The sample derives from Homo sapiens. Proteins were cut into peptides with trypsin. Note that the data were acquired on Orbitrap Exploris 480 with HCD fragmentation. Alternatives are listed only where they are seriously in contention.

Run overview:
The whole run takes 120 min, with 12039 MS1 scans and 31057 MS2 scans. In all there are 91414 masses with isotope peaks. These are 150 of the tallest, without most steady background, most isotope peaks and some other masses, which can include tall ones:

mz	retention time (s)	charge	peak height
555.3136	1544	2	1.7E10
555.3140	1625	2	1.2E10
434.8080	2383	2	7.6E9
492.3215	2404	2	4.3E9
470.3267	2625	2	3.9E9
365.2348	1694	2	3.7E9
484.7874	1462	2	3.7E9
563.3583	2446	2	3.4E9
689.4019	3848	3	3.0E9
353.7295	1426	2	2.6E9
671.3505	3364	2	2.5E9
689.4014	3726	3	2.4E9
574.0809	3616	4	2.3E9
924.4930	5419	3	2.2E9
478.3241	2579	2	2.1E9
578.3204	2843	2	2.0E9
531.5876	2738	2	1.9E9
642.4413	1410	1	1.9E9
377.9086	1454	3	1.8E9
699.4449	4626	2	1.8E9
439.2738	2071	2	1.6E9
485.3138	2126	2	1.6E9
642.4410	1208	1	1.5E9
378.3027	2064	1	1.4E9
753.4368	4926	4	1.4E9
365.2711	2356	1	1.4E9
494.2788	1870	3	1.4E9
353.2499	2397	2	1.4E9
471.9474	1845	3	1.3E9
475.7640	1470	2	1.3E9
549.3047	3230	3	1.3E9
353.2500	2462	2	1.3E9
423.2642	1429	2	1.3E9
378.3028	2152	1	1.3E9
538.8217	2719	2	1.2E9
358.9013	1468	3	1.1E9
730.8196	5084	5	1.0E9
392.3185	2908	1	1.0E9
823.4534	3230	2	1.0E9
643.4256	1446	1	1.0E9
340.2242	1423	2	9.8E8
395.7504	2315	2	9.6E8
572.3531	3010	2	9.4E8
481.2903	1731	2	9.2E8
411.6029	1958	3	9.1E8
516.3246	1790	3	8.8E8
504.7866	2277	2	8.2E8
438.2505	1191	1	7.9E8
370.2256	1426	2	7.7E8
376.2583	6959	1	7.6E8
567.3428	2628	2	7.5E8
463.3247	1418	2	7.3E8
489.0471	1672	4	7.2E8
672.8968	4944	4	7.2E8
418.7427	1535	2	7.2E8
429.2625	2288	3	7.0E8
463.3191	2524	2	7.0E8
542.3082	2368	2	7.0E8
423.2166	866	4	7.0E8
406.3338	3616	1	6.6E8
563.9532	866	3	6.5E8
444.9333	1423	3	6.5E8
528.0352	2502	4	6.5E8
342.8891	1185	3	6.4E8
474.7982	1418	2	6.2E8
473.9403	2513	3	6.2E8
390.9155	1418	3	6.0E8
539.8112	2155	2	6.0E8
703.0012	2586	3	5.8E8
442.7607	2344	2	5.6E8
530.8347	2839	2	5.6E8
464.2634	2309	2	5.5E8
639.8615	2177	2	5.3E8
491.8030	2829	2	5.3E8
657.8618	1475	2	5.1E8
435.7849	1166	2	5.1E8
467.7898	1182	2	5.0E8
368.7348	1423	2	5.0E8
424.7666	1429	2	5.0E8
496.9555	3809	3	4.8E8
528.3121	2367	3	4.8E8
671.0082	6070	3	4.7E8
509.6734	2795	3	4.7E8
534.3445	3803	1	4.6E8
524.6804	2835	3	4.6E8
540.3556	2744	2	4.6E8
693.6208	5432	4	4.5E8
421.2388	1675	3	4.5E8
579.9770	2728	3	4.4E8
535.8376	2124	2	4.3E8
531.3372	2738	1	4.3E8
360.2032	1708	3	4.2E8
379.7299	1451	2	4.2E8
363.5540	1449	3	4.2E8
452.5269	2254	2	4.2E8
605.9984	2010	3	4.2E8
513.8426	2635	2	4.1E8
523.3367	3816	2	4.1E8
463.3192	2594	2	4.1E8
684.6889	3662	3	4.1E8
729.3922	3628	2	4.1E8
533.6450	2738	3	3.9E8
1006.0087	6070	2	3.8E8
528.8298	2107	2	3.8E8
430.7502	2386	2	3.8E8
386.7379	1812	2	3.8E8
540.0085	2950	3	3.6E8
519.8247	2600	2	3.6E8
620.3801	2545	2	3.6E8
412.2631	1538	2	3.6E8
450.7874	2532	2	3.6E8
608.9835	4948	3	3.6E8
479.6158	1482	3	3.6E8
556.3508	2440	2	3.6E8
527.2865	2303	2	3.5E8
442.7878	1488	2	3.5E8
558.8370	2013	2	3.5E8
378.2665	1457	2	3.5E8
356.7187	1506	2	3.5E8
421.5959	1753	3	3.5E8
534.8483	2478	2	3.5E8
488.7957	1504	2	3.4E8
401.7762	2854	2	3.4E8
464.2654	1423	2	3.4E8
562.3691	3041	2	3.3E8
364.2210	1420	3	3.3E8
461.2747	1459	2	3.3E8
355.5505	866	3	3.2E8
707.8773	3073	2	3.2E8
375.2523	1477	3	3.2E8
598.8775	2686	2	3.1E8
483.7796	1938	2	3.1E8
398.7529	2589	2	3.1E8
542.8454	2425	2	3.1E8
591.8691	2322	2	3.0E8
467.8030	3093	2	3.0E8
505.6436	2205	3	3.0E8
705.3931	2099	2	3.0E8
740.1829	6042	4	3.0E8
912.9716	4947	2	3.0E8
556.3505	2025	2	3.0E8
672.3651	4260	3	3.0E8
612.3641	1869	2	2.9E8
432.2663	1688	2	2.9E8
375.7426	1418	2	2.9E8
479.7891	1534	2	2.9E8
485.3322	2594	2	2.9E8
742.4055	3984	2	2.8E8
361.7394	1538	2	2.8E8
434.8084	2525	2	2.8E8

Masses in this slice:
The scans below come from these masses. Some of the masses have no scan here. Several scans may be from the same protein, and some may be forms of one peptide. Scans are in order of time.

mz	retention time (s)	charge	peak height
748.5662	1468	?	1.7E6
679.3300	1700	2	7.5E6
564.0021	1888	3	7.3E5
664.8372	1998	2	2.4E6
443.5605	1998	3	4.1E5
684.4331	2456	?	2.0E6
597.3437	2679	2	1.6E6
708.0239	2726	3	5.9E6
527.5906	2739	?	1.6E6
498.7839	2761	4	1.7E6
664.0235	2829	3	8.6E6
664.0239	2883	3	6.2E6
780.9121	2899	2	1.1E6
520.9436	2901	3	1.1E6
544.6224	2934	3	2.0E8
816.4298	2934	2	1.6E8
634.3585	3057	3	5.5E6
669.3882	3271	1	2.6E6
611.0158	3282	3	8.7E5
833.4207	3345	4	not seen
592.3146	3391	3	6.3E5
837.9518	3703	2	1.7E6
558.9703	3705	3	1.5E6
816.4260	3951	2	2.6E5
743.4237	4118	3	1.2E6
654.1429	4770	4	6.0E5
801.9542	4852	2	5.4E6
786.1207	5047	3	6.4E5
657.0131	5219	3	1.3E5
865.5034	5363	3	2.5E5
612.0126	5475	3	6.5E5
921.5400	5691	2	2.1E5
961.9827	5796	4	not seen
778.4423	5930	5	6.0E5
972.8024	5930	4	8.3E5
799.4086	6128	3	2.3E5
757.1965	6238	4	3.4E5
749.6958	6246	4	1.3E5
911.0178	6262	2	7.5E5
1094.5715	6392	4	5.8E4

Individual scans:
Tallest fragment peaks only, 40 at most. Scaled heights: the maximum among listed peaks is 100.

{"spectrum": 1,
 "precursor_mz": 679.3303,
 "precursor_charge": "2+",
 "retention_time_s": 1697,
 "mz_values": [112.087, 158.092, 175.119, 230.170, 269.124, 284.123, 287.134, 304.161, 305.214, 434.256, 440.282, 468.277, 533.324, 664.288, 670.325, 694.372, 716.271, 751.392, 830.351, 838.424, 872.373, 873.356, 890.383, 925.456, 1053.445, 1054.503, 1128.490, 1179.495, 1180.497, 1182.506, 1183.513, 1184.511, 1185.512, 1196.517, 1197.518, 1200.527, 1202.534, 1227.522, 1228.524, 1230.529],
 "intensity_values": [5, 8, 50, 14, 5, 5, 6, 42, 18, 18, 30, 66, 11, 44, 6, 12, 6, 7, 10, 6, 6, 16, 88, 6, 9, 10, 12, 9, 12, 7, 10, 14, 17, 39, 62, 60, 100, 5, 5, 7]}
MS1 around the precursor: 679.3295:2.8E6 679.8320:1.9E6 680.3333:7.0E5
Leading candidate: [TMTpro]-YPEGSSEER, very strong
Protein: Protein-glutamine gamma-glutamyltransferase 2 (TGM2, P21980) (or a close relative)
Ions assigned:
immonium R-NH3: 112.09
y1-NH3+: 158.09
y1+: 175.12
internal PEG: 284.12
y2-NH3+: 287.13
y2+: 304.16
tag ion: 305.21
a1+: 440.28
b1+: 468.28
y6+: 664.29
precursor-H2O++: 670.33
b3+: 694.37
b4+: 751.39
b5+: 838.42
y8-H2O+: 872.37
y8-NH3+: 873.36
y8+: 890.38
b6+: 925.46
b7+: 1054.50

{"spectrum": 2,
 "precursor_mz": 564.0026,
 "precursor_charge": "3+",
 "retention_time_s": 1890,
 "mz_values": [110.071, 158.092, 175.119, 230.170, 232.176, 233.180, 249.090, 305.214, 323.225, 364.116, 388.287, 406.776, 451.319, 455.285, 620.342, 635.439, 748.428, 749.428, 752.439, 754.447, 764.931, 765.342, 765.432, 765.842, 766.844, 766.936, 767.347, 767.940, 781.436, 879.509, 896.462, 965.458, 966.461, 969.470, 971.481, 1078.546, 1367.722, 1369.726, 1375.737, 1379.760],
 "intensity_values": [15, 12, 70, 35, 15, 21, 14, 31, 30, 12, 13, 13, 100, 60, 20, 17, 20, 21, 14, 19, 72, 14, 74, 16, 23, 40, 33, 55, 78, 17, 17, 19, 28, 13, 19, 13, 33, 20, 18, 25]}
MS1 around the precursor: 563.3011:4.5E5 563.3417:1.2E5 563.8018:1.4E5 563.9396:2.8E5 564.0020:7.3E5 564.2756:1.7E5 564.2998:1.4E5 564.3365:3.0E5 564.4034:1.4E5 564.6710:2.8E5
Leading candidate: [TMTpro]-GK[TMTpro]DASGN[Deamidated]K[TMTpro], very weak
Protein: Phosphoglycerate kinase 1 (PGK1, P00558), if the peptide is right
Ions assigned:
tag ion: 305.21
y1+: 451.32
b3++: 455.29
b7++: 620.34
y5+: 781.44
y6+: 896.46

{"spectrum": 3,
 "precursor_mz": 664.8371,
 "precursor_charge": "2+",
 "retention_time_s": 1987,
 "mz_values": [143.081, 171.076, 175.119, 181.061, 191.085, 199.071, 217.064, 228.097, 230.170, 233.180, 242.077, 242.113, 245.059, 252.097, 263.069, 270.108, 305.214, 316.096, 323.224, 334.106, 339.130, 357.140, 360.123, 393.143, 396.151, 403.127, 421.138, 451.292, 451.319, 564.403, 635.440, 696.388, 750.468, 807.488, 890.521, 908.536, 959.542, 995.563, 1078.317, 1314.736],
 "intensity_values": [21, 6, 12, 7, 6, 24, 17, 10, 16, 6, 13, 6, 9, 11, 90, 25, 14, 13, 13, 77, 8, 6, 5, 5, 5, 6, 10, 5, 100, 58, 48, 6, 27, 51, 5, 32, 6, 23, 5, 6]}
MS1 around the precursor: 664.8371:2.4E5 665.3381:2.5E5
Leading candidate: M[Oxidation]DASTGDAIK[TMTpro], very strong
Protein: Fermitin family homolog 2 (FERMT2, Q96AC1)
Ions assigned:
b2-CH4SO+: 199.07
b2-H2O+: 245.06
b2+: 263.07
b3-CH4SO+: 270.11
tag ion: 305.21
b3-H2O+: 316.10
b3+: 334.11
b4-CH4SO+: 357.14
a4+: 393.14
b4-H2O+: 403.13
b4+: 421.14
y1+: 451.32
y2+: 564.40
y3+: 635.44
y4+: 750.47
y5+: 807.49
y6-H2O+: 890.52
y6+: 908.54
y7+: 995.56

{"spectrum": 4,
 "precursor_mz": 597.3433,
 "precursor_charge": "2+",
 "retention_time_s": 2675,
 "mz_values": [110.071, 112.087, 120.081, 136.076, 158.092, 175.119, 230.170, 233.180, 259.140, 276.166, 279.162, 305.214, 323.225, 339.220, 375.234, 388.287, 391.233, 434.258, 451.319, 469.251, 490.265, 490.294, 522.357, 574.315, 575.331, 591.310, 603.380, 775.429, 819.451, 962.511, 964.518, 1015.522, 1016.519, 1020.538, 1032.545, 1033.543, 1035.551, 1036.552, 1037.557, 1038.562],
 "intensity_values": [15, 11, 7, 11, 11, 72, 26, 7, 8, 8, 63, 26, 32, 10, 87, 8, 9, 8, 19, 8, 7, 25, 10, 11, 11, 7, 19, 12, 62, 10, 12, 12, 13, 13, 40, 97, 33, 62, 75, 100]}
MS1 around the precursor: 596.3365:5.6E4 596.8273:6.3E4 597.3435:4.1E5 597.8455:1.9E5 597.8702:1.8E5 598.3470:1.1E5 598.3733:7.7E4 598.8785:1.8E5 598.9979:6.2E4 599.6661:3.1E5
Leading candidate: [TMTpro]-NAITDVTR, very strong
Protein: Exportin-7 (XPO7, Q9UIA9)
Ions assigned:
immonium R-NH3: 112.09
y1-NH3+: 158.09
y1+: 175.12
y2-NH3+: 259.14
y2+: 276.17
tag ion: 305.21
y3+: 375.23
y4+: 490.27
b2+: 490.29
y5+: 591.31
b3+: 603.38
y7+: 775.43
b5+: 819.45

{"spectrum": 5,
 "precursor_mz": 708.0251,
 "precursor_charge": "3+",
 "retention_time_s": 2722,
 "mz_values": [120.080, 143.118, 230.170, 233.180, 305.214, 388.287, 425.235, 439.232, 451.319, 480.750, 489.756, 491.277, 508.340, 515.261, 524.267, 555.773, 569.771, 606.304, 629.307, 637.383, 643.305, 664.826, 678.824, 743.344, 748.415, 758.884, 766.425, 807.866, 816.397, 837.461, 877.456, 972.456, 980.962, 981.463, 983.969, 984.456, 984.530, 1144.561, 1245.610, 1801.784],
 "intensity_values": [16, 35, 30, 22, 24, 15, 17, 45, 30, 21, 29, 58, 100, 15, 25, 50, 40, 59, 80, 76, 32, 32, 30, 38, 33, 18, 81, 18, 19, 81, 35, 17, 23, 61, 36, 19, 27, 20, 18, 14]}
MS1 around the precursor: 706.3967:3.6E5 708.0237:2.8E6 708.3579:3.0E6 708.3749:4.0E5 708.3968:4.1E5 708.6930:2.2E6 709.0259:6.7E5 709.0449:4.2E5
Leading candidate: [TMTpro]-MPVC[Carbamidomethyl]YQC[Carbamidomethyl]LEEGK[TMTpro], moderate
Protein: E3 ubiquitin-protein ligase TRIM9 (TRIM9, Q9C026), if the peptide is right
Ions assigned:
tag ion: 305.21
y1+: 451.32
y2+: 508.34
y3+: 637.38
y4-H2O+: 748.42
y4+: 766.43

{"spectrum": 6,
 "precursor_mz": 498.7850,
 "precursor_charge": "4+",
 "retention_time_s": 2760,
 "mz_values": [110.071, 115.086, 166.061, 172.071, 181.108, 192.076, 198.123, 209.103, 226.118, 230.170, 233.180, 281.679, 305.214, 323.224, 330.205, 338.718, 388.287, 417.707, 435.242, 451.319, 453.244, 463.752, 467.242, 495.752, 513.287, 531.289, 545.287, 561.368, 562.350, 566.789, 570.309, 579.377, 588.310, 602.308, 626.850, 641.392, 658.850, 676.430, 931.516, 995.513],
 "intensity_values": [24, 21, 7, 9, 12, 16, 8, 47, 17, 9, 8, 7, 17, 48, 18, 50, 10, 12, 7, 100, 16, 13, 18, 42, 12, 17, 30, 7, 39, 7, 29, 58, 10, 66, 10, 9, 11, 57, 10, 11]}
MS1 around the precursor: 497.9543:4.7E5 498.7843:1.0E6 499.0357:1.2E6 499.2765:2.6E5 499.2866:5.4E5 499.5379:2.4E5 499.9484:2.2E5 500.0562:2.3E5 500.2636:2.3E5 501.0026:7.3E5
Leading candidate: [TMTpro]-AHSSM[Oxidation]VGVNLPQK[TMTpro], strong
Protein: Phosphoglycerate kinase 1 (PGK1, P00558)
Ions assigned:
immonium H: 110.07
internal PQ-CO: 198.12
internal PQ: 226.12
y2-NH3++: 281.68
tag ion: 305.21
y3-NH3++: 330.21
y3++: 338.72
b5++: 417.71
y1+: 451.32
internal NLPQ: 453.24
b6++: 467.24
b7++: 495.75
b8++: 545.29
y2-H2O+: 561.37
y2-NH3+: 562.35
y2+: 579.38
b9++: 602.31
b10++: 658.85
y3+: 676.43

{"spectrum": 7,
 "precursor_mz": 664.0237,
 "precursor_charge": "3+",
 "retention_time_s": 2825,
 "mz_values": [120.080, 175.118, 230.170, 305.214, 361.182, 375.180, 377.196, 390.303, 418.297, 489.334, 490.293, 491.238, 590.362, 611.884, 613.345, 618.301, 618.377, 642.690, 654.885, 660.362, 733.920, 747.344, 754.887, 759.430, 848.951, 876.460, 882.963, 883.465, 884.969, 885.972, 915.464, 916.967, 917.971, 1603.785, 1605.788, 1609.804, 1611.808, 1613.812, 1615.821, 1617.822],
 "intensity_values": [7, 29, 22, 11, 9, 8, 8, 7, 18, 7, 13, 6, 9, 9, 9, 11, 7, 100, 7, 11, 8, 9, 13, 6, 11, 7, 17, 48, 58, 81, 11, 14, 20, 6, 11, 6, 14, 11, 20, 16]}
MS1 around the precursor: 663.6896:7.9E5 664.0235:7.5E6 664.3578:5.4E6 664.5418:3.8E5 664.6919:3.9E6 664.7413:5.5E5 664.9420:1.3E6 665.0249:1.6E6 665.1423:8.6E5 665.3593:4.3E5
Leading candidate: [TMTpro]-LAEK[TMTpro]EETGM[Oxidation]AMR, moderate; or [TMTpro]-LAEK[TMTpro]EETGMAM[Oxidation]R, very weak
Protein: Protein-glutamine gamma-glutamyltransferase 2 (TGM2, P21980)
Ions assigned, taking the likeliest candidate:
y1+: 175.12
tag ion: 305.21
y3+: 377.20
a1+: 390.30
b1+: 418.30
b2+: 489.33
b5++: 590.36
y6-CH4SO+: 618.30
b3+: 618.38
precursor-CH4SO+++: 642.69
b6++: 654.89
b8++: 733.92
y7-CH4SO+: 747.34

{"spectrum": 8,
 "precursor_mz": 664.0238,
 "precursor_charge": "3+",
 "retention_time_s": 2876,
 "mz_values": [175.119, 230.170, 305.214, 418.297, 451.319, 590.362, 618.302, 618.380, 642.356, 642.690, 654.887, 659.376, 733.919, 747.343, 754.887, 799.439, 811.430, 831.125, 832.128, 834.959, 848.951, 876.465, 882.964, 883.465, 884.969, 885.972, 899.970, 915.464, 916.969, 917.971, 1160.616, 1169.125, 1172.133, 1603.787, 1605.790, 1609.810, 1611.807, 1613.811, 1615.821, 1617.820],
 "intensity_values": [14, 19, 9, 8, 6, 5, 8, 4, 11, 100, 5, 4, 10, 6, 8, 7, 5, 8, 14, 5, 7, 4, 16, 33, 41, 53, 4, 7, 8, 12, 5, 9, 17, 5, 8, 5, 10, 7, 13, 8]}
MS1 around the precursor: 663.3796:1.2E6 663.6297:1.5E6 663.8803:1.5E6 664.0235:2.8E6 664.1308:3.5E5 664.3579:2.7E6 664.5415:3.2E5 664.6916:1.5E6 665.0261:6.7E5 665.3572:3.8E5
Leading candidate: [TMTpro]-LAEK[TMTpro]EETGMAM[Oxidation]R, strong
Protein: Protein-glutamine gamma-glutamyltransferase 2 (TGM2, P21980)
Ions assigned:
y1+: 175.12
tag ion: 305.21
b1+: 418.30
b5++: 590.36
y6-CH4SO+: 618.30
b3+: 618.38
precursor-CH4SO+++: 642.69
b6++: 654.89
b8++: 733.92
y7-CH4SO+: 747.34
b9++: 799.44
b10++: 834.96
b11-NH3++: 899.97

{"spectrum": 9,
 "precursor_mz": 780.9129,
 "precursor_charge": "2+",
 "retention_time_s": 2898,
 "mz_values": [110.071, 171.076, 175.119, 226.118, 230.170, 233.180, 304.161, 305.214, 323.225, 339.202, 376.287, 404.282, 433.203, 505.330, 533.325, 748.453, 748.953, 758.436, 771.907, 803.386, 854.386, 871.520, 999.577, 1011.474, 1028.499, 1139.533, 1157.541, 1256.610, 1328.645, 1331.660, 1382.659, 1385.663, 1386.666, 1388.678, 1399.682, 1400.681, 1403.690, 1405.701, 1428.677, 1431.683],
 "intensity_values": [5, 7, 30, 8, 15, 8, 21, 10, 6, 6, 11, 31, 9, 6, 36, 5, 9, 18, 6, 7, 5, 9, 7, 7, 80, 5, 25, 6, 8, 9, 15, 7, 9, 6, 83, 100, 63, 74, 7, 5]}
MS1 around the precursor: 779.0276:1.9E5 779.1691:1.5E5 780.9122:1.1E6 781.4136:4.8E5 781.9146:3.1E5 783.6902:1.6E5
Leading candidate: [TMTpro]-VEPQLQEEER, very strong
Protein: Phospholipid transfer protein (PLTP, P55058)
Ions assigned:
y1+: 175.12
y2+: 304.16
tag ion: 305.21
internal PQL: 339.20
a1+: 376.29
b1+: 404.28
y3+: 433.20
a2+: 505.33
b2+: 533.33
b4+: 758.44
precursor-H2O++: 771.91
y6+: 803.39
b5+: 871.52
b6+: 999.58
y8-NH3+: 1011.47
y8+: 1028.50
y9-H2O+: 1139.53
y9+: 1157.54

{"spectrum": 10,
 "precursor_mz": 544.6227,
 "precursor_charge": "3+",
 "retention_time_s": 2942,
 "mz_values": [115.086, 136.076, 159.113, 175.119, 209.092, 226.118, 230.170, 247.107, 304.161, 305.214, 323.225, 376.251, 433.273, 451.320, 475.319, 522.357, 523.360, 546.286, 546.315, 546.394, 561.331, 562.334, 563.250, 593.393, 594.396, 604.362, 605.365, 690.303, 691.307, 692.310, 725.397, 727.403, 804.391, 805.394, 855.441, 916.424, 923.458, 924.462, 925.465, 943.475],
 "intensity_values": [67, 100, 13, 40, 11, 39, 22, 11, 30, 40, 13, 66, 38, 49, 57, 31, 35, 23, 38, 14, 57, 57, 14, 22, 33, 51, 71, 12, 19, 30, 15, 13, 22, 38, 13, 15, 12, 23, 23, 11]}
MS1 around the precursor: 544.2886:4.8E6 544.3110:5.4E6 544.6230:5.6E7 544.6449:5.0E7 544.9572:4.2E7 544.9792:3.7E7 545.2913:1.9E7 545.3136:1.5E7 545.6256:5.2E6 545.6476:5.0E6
Against scan 9, this peptide measures about 71.04 Da heavier. Recurring here: that scan's y1+ and y2+. Shifted by that mass: that scan's b1+ to 475.32 (b2+ here), b2+ to 604.36 (b3+ here).
Leading candidate: [TMTpro]-AVEPQLQEEER, very strong
Protein: Phospholipid transfer protein (PLTP, P55058)
Ions assigned:
y1+: 175.12
y2+: 304.16
tag ion: 305.21
b1+: 376.25
b2+: 475.32
b3+: 604.36
y5+: 690.30

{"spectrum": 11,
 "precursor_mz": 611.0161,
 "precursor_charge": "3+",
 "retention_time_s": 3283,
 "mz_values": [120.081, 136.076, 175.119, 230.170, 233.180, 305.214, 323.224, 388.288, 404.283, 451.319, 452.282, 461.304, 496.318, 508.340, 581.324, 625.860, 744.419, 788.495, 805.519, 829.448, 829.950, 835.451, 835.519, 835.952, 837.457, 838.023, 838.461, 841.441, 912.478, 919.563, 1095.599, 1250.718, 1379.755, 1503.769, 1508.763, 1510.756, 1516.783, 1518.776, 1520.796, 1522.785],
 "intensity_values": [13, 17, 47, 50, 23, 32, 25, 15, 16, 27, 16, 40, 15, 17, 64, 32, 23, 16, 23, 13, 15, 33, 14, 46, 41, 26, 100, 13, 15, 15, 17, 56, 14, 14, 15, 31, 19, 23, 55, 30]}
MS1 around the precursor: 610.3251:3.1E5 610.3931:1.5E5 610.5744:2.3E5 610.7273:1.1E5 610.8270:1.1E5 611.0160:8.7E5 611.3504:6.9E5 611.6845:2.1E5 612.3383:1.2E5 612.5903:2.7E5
Leading candidate: [TMTpro]-FEPYANPTK[TMTpro]R, very strong
Protein: Heterogeneous nuclear ribonucleoprotein M (HNRNPM, P52272)
Ions assigned:
immonium F: 120.08
immonium Y: 136.08
y1+: 175.12
tag ion: 305.21
b1+: 452.28
b2+: 581.32
y8++: 625.86
y4-NH3+: 788.50
y4+: 805.52
b4+: 841.44
b5+: 912.48
y5+: 919.56
y8+: 1250.72
y9+: 1379.76

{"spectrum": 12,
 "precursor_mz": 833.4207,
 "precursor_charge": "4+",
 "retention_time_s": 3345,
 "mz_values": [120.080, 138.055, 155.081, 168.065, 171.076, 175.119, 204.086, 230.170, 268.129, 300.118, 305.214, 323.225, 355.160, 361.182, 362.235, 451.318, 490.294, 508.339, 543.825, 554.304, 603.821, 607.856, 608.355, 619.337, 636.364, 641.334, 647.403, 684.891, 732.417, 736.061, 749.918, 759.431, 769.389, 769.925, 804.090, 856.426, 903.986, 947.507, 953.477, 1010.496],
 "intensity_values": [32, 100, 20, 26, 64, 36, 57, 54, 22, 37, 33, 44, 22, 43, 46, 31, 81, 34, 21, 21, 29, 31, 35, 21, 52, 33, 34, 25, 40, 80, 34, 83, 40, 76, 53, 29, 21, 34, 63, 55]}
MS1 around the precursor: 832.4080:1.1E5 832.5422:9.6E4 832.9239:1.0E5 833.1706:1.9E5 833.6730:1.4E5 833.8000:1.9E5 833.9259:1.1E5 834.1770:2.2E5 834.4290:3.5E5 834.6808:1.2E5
Leading candidate: [TMTpro]-GHRGFTGLQ[Deamidated]GLPGPPGPSGDQGASGPAGPSGPR picked at isotope +2, very weak; or [TMTpro]-GHRGFTGLQGLPGPPGPSGDQ[Deamidated]GASGPAGPSGPR picked at isotope +2, very weak; or [TMTpro]-GHRGFTGLQGLPGPPGPSGDQGASGPAGPSGPR picked at isotope +3, very weak
Protein: Collagen alpha-1(II) chain (COL2A1, P02458), if the peptide is right
Ions assigned, taking the likeliest candidate:
immonium F: 120.08
y1+: 175.12
tag ion: 305.21
y8-NH3++: 361.18
b1+: 362.24
y7+: 641.33
y11+: 953.48
y12+: 1010.50

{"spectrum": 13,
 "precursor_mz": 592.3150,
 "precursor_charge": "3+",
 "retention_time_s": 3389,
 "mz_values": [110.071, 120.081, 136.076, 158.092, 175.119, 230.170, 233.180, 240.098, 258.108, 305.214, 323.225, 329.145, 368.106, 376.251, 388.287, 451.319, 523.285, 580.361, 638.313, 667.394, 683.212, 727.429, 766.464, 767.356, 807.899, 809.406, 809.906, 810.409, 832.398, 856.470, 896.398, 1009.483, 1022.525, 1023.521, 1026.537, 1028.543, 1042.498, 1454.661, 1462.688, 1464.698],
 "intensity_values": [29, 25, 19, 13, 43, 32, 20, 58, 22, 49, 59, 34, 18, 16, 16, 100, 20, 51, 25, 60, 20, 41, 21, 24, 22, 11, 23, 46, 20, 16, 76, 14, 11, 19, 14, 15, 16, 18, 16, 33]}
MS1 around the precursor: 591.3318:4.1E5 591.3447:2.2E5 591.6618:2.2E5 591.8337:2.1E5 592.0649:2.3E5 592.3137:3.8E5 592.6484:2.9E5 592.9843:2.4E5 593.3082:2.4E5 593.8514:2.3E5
Leading candidate: [TMTpro]-AM[Oxidation]DEEIVSEK[TMTpro], very strong
Protein: Sodium/hydrogen exchanger 6 (SLC9A6, Q92581)
Ions assigned:
tag ion: 305.21
b1+: 376.25
y1+: 451.32
b2+: 523.29
y2+: 580.36
b3+: 638.31
y3+: 667.39
y4+: 766.46
b4+: 767.36
b5-CH4SO+: 832.40
b5+: 896.40
b6+: 1009.48

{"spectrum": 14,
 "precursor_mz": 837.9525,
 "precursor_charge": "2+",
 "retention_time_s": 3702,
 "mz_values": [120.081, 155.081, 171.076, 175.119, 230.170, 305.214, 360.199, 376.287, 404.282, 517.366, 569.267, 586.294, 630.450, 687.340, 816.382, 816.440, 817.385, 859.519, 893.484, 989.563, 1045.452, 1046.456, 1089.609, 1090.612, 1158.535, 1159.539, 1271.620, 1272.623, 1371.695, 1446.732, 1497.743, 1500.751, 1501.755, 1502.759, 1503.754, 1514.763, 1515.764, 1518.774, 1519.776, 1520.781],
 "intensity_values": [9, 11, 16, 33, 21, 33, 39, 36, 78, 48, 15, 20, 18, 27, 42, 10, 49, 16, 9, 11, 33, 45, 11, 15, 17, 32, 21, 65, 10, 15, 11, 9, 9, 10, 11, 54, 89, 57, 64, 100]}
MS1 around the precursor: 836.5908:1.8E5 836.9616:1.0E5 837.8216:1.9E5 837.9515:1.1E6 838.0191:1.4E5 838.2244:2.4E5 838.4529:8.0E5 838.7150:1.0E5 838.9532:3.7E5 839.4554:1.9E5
Leading candidate: [TMTpro]-VLIGGDETPEGQR, very strong
Protein: UDP-glucose 6-dehydrogenase (UGDH, O60701)
Ions assigned:
y1+: 175.12
tag ion: 305.21
y3+: 360.20
a1+: 376.29
b1+: 404.28
b2+: 517.37
y5-NH3+: 569.27
y5+: 586.29
b3+: 630.45
y6+: 687.34
y7+: 816.38
b6+: 859.52
y10+: 1045.45
b8+: 1089.61
y11+: 1158.54
y12+: 1271.62

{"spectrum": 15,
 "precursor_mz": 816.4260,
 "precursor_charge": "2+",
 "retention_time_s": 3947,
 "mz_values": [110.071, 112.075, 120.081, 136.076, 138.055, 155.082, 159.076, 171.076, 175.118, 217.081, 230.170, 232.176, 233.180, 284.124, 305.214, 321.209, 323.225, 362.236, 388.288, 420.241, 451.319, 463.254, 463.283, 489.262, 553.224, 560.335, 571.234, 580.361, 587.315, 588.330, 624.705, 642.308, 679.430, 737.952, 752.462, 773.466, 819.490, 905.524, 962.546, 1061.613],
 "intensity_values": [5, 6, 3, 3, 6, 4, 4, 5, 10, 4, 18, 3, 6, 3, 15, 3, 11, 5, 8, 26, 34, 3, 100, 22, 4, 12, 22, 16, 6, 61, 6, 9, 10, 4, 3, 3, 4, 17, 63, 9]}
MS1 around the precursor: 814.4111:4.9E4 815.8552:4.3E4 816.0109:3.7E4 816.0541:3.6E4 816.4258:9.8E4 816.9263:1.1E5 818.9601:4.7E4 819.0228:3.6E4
Leading candidate: [TMTpro]-DC[Trioxidation]VGPEVEK[TMTpro], strong
Protein: Phosphoglycerate kinase 1 (PGK1, P00558)
Ions assigned:
internal GPE: 284.12
tag ion: 305.21
b1+: 420.24
y1+: 451.32
b2-H2O+: 553.22
b2+: 571.23
y2+: 580.36
a3+: 642.31
y3+: 679.43
y5+: 905.52
y6+: 962.55
y7+: 1061.61

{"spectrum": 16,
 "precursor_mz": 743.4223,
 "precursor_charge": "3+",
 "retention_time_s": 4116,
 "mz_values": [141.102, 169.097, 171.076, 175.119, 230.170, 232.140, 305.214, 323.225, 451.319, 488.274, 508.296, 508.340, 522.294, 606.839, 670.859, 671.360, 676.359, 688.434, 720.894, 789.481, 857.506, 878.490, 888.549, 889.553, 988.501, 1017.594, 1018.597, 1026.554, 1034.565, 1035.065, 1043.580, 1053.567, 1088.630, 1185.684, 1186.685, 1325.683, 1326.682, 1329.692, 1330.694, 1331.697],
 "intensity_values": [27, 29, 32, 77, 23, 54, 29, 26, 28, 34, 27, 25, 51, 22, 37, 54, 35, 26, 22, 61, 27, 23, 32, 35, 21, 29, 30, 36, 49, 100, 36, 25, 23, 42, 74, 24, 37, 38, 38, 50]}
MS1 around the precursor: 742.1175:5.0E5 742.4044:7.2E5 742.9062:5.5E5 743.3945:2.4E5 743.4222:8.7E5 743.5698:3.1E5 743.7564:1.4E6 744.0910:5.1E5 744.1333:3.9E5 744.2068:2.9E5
Leading candidate: [TMTpro]-REPAVGEPAEVTTTVLVR, strong
Protein: Intercellular adhesion molecule 1 (ICAM1, P05362)
Ions assigned:
y1+: 175.12
tag ion: 305.21
b7++: 522.29
b10++: 670.86
b10++ isotope: 671.36
y6+: 688.43
y7+: 789.48
y8+: 888.55
y8+ isotope: 889.55
y9+: 1017.59
y9+ isotope: 1018.60
b7-NH3+: 1026.55
b7+: 1043.58
y10+: 1088.63
y11+: 1185.68

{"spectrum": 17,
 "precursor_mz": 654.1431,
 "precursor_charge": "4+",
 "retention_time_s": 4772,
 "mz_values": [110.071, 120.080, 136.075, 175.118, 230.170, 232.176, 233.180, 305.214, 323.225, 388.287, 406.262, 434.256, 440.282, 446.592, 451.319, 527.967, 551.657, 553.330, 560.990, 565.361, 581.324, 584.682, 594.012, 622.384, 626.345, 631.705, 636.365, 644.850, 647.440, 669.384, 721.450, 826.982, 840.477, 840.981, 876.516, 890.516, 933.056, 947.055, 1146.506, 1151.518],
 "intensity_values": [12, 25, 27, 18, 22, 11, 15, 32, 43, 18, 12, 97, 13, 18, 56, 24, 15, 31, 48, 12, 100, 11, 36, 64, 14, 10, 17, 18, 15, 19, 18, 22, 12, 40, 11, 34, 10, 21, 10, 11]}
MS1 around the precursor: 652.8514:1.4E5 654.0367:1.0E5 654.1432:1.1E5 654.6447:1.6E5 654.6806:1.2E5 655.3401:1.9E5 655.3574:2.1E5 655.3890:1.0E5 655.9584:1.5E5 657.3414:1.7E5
Leading candidate: [TMTpro]-VK[TMTpro]DRDDFPVVLVGNK[TMTpro], very strong
Protein: Ras-related protein R-Ras (RRAS, P10301)
Ions assigned:
immonium F: 120.08
tag ion: 305.21
b6+++: 446.59
y1+: 451.32
b8+++: 527.97
b9+++: 560.99
y2+: 565.36
b10+++: 594.01
y3+: 622.38
b11+++: 631.71
b6++: 669.38
y4+: 721.45
b9++: 840.98
b10++: 890.52
b11++: 947.06

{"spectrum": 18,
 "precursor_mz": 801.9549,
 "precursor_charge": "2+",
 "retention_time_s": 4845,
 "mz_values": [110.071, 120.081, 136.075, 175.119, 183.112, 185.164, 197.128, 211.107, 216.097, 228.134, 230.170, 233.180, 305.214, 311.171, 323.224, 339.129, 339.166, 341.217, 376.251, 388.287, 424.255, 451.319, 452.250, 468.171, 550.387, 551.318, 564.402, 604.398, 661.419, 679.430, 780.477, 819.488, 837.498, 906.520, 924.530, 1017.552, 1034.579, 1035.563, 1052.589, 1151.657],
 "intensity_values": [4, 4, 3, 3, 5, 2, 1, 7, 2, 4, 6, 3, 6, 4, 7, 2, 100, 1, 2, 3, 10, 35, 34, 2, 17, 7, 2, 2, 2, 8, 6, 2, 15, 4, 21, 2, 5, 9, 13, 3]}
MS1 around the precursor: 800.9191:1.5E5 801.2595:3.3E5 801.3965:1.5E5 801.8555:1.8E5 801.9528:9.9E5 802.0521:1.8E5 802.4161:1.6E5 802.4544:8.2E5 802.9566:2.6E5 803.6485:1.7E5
Leading candidate: no confident match

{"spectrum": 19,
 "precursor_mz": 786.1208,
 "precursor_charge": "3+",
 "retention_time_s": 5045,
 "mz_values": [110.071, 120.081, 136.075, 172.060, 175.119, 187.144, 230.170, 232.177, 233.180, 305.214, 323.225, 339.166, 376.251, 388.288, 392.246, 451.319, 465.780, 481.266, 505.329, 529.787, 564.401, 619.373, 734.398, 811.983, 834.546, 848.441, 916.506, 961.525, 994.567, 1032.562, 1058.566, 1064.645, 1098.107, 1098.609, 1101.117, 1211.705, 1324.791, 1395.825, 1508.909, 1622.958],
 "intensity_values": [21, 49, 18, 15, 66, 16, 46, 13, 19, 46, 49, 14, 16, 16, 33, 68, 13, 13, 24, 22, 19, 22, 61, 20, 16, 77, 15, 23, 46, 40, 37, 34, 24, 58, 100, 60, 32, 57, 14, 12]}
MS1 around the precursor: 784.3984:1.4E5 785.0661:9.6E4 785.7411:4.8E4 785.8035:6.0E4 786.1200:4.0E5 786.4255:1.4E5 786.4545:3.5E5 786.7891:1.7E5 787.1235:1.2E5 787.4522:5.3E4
Leading candidate: [TMTpro]-SINDNIAIFTEVQK[TMTpro]R, very strong
Protein: Cytoskeleton-associated protein 4 (CKAP4, Q07065)
Ions assigned:
immonium F: 120.08
y1+: 175.12
tag ion: 305.21
b1+: 392.25
b2+: 505.33
b3+: 619.37
b4+: 734.40
y11++: 811.98
y4+: 834.55
b5+: 848.44
b6+: 961.53
b7+: 1032.56
y6+: 1064.65
y7+: 1211.71
y8+: 1324.79
y9+: 1395.83
y10+: 1508.91
y11+: 1622.96

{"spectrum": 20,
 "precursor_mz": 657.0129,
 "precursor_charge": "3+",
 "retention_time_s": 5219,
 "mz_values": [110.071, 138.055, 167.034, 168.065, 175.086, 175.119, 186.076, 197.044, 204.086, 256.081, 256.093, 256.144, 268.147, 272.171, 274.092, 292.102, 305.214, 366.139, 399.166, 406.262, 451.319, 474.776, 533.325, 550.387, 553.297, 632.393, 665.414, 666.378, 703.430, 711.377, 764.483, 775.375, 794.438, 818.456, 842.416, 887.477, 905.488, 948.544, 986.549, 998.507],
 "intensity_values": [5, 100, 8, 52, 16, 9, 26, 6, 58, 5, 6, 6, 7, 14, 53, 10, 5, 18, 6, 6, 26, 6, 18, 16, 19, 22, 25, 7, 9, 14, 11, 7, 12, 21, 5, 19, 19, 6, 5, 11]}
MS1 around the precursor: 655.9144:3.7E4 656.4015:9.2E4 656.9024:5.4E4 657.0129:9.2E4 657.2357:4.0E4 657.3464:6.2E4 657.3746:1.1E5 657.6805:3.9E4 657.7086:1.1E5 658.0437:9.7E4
Leading candidate: [TMTpro]-TM[Oxidation]LQIGVMPM[Oxidation]LNER, strong
Protein: Phospholipid transfer protein (PLTP, P55058)
Ions assigned:
y1+: 175.12
tag ion: 305.21
b1+: 406.26
b2+: 553.30
b3+: 666.38
y6-CH4SO+: 711.38
y6+: 775.38
b4+: 794.44
y7-CH4SO+: 842.42
y9-CH4SO+: 998.51

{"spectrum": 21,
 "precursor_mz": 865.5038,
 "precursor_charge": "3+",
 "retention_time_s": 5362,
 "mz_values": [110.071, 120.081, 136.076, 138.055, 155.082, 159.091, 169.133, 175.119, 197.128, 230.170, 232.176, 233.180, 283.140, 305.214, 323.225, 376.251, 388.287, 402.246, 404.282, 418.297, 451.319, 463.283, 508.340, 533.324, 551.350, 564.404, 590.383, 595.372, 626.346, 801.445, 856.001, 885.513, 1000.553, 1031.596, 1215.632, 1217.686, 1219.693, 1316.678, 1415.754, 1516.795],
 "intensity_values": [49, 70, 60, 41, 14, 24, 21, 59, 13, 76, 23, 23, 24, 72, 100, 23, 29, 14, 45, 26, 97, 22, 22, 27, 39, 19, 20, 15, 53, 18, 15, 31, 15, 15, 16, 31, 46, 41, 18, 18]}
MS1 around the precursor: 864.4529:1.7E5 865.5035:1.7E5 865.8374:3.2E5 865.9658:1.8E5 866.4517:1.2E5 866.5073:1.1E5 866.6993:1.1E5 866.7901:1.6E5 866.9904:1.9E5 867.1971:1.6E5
Leading candidate: [TMTpro]-LDK[TMTpro]LTVTSQN[Deamidated]LQLENLR, strong
Protein: HLA class II histocompatibility antigen gamma chain (CD74, P04233)
Ions assigned:
y1+: 175.12
tag ion: 305.21
y3+: 402.25
b1+: 418.30
b2+: 533.32
b5++: 590.38
y7+: 885.51
y8+: 1000.55
y15++: 1031.60
y10+: 1215.63
y11+: 1316.68
y12+: 1415.75
y13+: 1516.80

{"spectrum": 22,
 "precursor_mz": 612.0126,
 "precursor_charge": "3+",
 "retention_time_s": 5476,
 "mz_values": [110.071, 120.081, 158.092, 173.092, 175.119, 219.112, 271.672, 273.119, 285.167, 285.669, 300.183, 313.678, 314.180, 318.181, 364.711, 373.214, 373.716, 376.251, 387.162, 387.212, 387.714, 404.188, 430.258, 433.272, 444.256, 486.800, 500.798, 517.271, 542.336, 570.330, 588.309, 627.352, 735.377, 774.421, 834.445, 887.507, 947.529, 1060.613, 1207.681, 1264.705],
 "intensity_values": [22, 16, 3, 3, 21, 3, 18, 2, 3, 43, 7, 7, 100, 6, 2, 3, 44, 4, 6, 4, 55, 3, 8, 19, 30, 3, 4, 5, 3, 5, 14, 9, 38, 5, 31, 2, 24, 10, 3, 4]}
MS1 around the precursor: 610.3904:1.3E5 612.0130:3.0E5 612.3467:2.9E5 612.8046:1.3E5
Leading candidate: [TMTpro]-AGHGFLLVFAINDR, very strong
Protein: Ras-related protein R-Ras (RRAS, P10301)
Ions assigned:
immonium H: 110.07
immonium F: 120.08
y1-NH3+: 158.09
y1+: 175.12
internal FA: 219.11
y2-NH3+: 273.12
b3++: 285.67
b4++: 314.18
internal GFL: 318.18
b1+: 376.25
y3-NH3+: 387.16
b5++: 387.71
y3+: 404.19
b2+: 433.27
b6++: 444.26
b7++: 500.80
y4+: 517.27
a3+: 542.34
b3+: 570.33
y5+: 588.31
b4+: 627.35
y6+: 735.38
b5+: 774.42
y7+: 834.45
b6+: 887.51
y8+: 947.53
y9+: 1060.61
y10+: 1207.68
y11+: 1264.71

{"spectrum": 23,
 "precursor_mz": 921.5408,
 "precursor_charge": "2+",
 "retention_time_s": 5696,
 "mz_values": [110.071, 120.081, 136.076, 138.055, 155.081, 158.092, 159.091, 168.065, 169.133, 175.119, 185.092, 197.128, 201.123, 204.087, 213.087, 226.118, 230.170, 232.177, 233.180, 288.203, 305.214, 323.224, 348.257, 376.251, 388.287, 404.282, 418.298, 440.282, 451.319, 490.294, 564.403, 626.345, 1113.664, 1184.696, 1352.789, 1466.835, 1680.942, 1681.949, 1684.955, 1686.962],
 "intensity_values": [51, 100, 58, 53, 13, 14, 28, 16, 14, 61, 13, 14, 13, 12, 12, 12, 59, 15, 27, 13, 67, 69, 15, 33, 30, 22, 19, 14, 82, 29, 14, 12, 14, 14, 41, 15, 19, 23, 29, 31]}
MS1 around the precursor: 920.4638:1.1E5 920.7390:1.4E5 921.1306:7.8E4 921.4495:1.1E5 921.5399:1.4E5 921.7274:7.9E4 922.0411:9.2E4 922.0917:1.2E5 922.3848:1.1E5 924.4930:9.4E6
Leading candidate: [TMTpro]-ANPAAGSVILLENLR, strong
Protein: Phosphoglycerate kinase 1 (PGK1, P00558)
Ions assigned:
y1-NH3+: 158.09
y1+: 175.12
y2+: 288.20
tag ion: 305.21
a1+: 348.26
b1+: 376.25
b2+: 490.29
y10+: 1113.66
y11+: 1184.70
y13+: 1352.79
y14+: 1466.84

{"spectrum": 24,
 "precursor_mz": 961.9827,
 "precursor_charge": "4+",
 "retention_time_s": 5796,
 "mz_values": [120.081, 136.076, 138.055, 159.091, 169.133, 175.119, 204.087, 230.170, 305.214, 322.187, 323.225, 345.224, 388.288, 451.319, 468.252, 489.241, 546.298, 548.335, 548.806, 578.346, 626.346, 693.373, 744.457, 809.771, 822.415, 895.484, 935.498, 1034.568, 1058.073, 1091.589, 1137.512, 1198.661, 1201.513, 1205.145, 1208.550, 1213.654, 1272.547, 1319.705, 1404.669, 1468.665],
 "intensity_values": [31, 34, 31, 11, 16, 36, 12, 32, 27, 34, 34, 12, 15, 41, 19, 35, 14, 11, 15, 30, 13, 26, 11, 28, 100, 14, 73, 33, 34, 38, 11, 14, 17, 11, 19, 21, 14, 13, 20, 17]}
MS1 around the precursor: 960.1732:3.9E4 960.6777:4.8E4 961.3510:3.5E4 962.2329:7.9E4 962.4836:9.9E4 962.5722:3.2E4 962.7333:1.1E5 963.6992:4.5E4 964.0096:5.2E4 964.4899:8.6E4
Leading candidate: [TMTpro]-SSVDELVGIDYSLM[Oxidation]K[TMTpro]DPVASTSNLDM[Oxidation]DFR, strong
Protein: Phospholipid transfer protein (PLTP, P55058)
Ions assigned:
immonium F: 120.08
immonium Y: 136.08
y1+: 175.12
tag ion: 305.21
y2+: 322.19
internal K[TMTpro]D: 548.34
b3+: 578.35
b4+: 693.37
internal K[TMTpro]DPV: 744.46
b5+: 822.42
b6+: 935.50
b7+: 1034.57
b8+: 1091.59
y10-CH4SO+: 1137.51
y10+: 1201.51
y11-CH4SO+: 1208.55
y11+: 1272.55
b10+: 1319.71
y13-CH4SO+: 1404.67
y13+: 1468.67

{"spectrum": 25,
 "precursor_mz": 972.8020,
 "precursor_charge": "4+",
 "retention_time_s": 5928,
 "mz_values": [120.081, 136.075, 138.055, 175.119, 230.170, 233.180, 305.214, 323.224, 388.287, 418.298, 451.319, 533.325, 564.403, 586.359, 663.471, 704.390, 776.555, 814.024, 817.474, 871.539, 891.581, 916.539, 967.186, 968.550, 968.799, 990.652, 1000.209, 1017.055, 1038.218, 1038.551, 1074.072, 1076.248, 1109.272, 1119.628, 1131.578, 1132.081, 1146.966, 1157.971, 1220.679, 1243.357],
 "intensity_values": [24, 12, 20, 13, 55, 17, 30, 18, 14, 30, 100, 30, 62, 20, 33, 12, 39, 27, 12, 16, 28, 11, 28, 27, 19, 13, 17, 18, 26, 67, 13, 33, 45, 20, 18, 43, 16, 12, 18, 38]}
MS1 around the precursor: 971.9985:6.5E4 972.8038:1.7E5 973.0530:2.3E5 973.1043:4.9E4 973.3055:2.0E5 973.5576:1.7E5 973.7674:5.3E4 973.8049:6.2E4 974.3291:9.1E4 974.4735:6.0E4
Leading candidate: [TMTpro]-IDGNLVVRPYTPISSDDDK[TMTpro]GFVDLVIK[TMTpro], very strong
Protein: NADH-cytochrome b5 reductase 3 (CYB5R3, P00387)
Ions assigned:
immonium F: 120.08
immonium Y: 136.08
tag ion: 305.21
b1+: 418.30
y1+: 451.32
b2+: 533.33
y2+: 564.40
b8++: 586.36
y3+: 663.47
b4+: 704.39
y4+: 776.56
y9++: 814.02
b5+: 817.47
y10++: 871.54
y5+: 891.58
b6+: 916.54
precursor-NH3++++: 968.55
precursor-NH3++++ isotope: 968.80
y6+: 990.65
b23+++: 1038.22
b23+++ isotope: 1038.55
b17++: 1074.07
b18++: 1131.58
b18++ isotope: 1132.08
y17-NH3++: 1220.68

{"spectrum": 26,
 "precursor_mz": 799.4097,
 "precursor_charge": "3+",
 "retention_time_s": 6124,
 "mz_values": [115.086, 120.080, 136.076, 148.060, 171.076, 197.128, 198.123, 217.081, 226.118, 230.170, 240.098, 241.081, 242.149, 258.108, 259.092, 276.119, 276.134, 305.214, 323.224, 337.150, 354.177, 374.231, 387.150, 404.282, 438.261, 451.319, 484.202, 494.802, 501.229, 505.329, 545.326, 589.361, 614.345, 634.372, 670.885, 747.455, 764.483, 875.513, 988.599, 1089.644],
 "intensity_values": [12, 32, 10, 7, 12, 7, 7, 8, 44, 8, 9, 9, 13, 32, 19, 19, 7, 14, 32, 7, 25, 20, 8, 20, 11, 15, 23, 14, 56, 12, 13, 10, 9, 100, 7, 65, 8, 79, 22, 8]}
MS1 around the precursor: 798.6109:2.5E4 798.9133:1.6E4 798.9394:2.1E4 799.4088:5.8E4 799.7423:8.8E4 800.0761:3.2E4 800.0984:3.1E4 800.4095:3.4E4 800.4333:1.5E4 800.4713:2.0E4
Leading candidate: [TMTpro]-VTELQLTSSELDFQPQQE, very strong
Protein: Phospholipid transfer protein (PLTP, P55058)
Ions assigned:
immonium F: 120.08
y1+: 148.06
internal QP-CO: 198.12
internal SE: 217.08
internal QP: 226.12
internal LQ: 242.15
y2-H2O+: 258.11
y2-NH3+: 259.09
y2+: 276.12
internal FQ: 276.13
tag ion: 305.21
internal QPQ: 354.18
y3-NH3+: 387.15
b1+: 404.28
y4-NH3+: 484.20
y4+: 501.23
b2+: 505.33
b3+: 634.37
b4+: 747.46
b5+: 875.51
b6+: 988.60
b7+: 1089.64

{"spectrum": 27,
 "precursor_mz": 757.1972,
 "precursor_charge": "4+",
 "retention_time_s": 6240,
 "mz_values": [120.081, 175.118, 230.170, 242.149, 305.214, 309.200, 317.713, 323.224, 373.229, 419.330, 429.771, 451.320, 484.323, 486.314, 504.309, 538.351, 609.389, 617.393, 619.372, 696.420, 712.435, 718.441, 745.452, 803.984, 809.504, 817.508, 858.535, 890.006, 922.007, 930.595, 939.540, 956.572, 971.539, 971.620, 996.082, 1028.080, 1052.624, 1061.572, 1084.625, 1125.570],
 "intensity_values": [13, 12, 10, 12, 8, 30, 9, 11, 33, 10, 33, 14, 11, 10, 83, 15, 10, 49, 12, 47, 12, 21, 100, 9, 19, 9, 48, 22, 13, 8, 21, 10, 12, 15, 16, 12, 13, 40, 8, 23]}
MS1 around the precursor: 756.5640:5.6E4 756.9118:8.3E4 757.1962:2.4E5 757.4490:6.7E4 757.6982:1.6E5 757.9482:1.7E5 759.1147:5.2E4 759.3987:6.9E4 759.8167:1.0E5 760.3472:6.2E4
Leading candidate: unassigned

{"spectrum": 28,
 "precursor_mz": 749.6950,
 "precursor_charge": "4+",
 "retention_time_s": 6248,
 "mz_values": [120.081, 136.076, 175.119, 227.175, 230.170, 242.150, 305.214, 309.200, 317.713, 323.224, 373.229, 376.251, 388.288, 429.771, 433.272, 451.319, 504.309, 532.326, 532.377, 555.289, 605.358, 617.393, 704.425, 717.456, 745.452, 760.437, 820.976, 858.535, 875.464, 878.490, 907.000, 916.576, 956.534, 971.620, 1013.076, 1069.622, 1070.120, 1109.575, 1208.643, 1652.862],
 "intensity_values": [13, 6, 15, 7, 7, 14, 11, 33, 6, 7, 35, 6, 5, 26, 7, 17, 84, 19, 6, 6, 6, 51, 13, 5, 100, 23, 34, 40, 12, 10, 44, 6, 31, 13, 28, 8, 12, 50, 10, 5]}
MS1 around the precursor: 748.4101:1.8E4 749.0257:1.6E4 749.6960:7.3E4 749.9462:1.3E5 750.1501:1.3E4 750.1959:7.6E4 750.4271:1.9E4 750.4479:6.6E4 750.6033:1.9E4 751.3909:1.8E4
Leading candidate: [TMTpro]-AGALQLLLVGDK[TMTpro]VPHDLDMLLR, very strong
Protein: Phospholipid transfer protein (PLTP, P55058)
Ions assigned:
y1+: 175.12
internal LL: 227.18
internal LQ: 242.15
tag ion: 305.21
b1+: 376.25
b2+: 433.27
b3+: 504.31
y4+: 532.33
internal K[TMTpro]V: 532.38
y9++: 555.29
internal GDK[TMTpro]: 605.36
b4+: 617.39
internal VGDK[TMTpro]: 704.43
a5+: 717.46
b5+: 745.45
y6+: 760.44
y11++: 820.98
b6+: 858.54
y7+: 875.46
y12++: 878.49
y13++: 907.00
y14++: 956.53
b7+: 971.62
y15++: 1013.08
y16++: 1069.62
y16++ isotope: 1070.12
y9+: 1109.58
y10+: 1208.64

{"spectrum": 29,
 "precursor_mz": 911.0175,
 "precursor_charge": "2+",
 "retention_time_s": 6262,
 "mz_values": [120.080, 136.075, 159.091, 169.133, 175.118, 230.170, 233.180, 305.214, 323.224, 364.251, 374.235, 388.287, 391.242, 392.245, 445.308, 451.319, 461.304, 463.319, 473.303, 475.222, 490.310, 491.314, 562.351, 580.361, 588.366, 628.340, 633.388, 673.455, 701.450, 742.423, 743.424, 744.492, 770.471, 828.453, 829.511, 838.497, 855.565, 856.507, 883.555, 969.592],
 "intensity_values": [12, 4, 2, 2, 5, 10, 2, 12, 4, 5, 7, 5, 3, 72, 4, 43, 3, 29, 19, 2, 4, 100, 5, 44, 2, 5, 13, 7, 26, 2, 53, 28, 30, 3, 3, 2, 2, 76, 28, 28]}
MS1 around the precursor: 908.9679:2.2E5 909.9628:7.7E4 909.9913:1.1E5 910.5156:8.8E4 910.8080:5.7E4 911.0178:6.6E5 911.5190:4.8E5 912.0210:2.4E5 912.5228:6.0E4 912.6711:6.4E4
Leading candidate: [TMTpro]-SVPLC[Trioxidation]ILYEK[TMTpro], strong
Protein: Protein-glutamine gamma-glutamyltransferase 2 (TGM2, P21980)
Ions assigned:
immonium Y: 136.08
tag ion: 305.21
a1+: 364.25
b1+: 392.25
y1+: 451.32
a2+: 463.32
b2-H2O+: 473.30
internal PLC[Trioxidation]I: 475.22
b2+: 491.31
y2-H2O+: 562.35
y2+: 580.36
b3+: 588.37
a4+: 673.46
b4+: 701.45
y3+: 743.42
y4-H2O+: 838.50
y4+: 856.51
y5+: 969.59

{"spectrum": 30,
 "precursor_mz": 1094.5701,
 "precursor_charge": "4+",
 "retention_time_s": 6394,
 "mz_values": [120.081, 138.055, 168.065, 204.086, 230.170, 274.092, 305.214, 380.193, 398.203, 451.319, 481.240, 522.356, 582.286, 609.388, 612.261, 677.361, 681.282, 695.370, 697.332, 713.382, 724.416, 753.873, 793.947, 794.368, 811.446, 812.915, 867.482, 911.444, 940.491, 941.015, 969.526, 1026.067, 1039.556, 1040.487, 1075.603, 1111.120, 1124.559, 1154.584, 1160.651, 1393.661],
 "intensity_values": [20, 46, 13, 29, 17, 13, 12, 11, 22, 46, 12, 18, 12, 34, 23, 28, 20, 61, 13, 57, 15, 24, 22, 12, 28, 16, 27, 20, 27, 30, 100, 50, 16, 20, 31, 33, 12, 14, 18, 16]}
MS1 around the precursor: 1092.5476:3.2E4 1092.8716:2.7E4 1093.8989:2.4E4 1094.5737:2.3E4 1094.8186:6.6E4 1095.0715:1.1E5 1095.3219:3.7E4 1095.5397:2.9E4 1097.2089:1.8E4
Leading candidate: TGPAATTLPDGAAAESLVESSEVAVIGFFK[TMTpro]DVESDSAK[TMTpro], very strong
Protein: Protein disulfide-isomerase (P4HB, P07237)
Ions assigned:
immonium F: 120.08
tag ion: 305.21
b5-H2O+: 380.19
b5+: 398.20
y1+: 451.32
b6-H2O+: 481.24
y2+: 522.36
b7-H2O+: 582.29
y3+: 609.39
b8-H2O+: 695.37
b8+: 713.38
y4+: 724.42
y9++: 793.95
y5+: 811.45
y10++: 867.48
y6+: 940.49
y11++: 941.02
y12++: 969.53
y13++: 1026.07
y7+: 1039.56
y14++: 1075.60
y15++: 1111.12
b13+: 1124.56
y8+: 1154.58
y16++: 1160.65
b16-H2O+: 1393.66

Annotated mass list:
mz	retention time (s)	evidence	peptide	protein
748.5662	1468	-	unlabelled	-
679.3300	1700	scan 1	[TMTpro]-YPEGSSEER	TGM2 (or a close relative)
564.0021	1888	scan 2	[TMTpro]-GK[TMTpro]DASGN[Deamidated]K[TMTpro] (only a guess)	PGK1, if the peptide is right
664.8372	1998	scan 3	M[Oxidation]DASTGDAIK[TMTpro]	FERMT2
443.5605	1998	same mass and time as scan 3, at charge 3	M[Oxidation]DASTGDAIK[TMTpro]	FERMT2
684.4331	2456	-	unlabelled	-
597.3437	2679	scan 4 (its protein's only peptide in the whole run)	[TMTpro]-NAITDVTR	XPO7 (rests on one peptide)
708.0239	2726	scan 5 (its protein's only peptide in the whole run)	[TMTpro]-MPVC[Carbamidomethyl]YQC[Carbamidomethyl]LEEGK[TMTpro] (uncertain)	TRIM9, if the peptide is right (rests on one peptide)
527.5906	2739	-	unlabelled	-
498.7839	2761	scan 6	[TMTpro]-AHSSM[Oxidation]VGVNLPQK[TMTpro]	PGK1
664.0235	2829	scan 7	[TMTpro]-LAEK[TMTpro]EETGM[Oxidation]AMR (site uncertain)	TGM2
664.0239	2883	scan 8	[TMTpro]-LAEK[TMTpro]EETGMAM[Oxidation]R	TGM2
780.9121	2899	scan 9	[TMTpro]-VEPQLQEEER	PLTP
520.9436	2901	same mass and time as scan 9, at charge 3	[TMTpro]-VEPQLQEEER	PLTP
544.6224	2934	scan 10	[TMTpro]-AVEPQLQEEER	PLTP
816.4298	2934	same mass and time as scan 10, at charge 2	[TMTpro]-AVEPQLQEEER	PLTP
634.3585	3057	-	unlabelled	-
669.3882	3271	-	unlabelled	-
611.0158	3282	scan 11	[TMTpro]-FEPYANPTK[TMTpro]R	HNRNPM
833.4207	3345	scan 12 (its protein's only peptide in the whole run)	[TMTpro]-GHRGFTGLQ[Deamidated]GLPGPPGPSGDQGASGPAGPSGPR picked at isotope +2 (only a guess)	COL2A1, if the peptide is right (rests on one peptide)
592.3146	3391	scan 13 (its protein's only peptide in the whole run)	[TMTpro]-AM[Oxidation]DEEIVSEK[TMTpro]	SLC9A6 (rests on one peptide)
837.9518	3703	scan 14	[TMTpro]-VLIGGDETPEGQR	UGDH
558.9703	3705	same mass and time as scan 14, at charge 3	[TMTpro]-VLIGGDETPEGQR	UGDH
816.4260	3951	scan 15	[TMTpro]-DC[Trioxidation]VGPEVEK[TMTpro]	PGK1
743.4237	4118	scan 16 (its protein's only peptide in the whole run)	[TMTpro]-REPAVGEPAEVTTTVLVR	ICAM1 (rests on one peptide)
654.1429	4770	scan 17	[TMTpro]-VK[TMTpro]DRDDFPVVLVGNK[TMTpro]	RRAS
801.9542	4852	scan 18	unlabelled	-
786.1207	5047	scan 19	[TMTpro]-SINDNIAIFTEVQK[TMTpro]R	CKAP4
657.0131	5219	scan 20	[TMTpro]-TM[Oxidation]LQIGVMPM[Oxidation]LNER	PLTP
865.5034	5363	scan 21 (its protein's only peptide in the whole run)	[TMTpro]-LDK[TMTpro]LTVTSQN[Deamidated]LQLENLR	CD74 (rests on one peptide)
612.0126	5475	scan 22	[TMTpro]-AGHGFLLVFAINDR	RRAS
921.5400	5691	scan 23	[TMTpro]-ANPAAGSVILLENLR	PGK1
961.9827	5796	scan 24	[TMTpro]-SSVDELVGIDYSLM[Oxidation]K[TMTpro]DPVASTSNLDM[Oxidation]DFR	PLTP
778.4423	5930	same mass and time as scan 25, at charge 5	[TMTpro]-IDGNLVVRPYTPISSDDDK[TMTpro]GFVDLVIK[TMTpro]	CYB5R3
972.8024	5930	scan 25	[TMTpro]-IDGNLVVRPYTPISSDDDK[TMTpro]GFVDLVIK[TMTpro]	CYB5R3
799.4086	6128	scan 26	[TMTpro]-VTELQLTSSELDFQPQQE	PLTP
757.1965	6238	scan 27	unlabelled	-
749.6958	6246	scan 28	[TMTpro]-AGALQLLLVGDK[TMTpro]VPHDLDMLLR	PLTP
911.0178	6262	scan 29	[TMTpro]-SVPLC[Trioxidation]ILYEK[TMTpro]	TGM2
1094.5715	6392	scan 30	TGPAATTLPDGAAAESLVESSEVAVIGFFK[TMTpro]DVESDSAK[TMTpro]	P4HB

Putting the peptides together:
- Scans 1, 7, 8 and 29: 3 peptides of Protein-glutamine gamma-glutamyltransferase 2 (TGM2, P21980). These scans cover residues 445-453, 465-476 and 541-550 of its 687 residues. 1 of the peptides could also come from a close relative.
- Scans 6, 15 and 23: 3 peptides of Phosphoglycerate kinase 1 (PGK1, P00558). These scans cover residues 98-106, 109-123 and 172-184 of its 417 residues. Scan 2 may belong here too.
- Scans 9, 10, 20, 24, 26 and 28: 6 peptides of Phospholipid transfer protein (PLTP, P55058). These scans cover residues 70-87, 207-235, 252-262, 283-304 and 416-429 of its 493 residues.
- Scans 17 and 22: 2 peptides of Ras-related protein R-Ras (RRAS, P10301). These scans cover residues 100-113 and 129-143 of its 218 residues.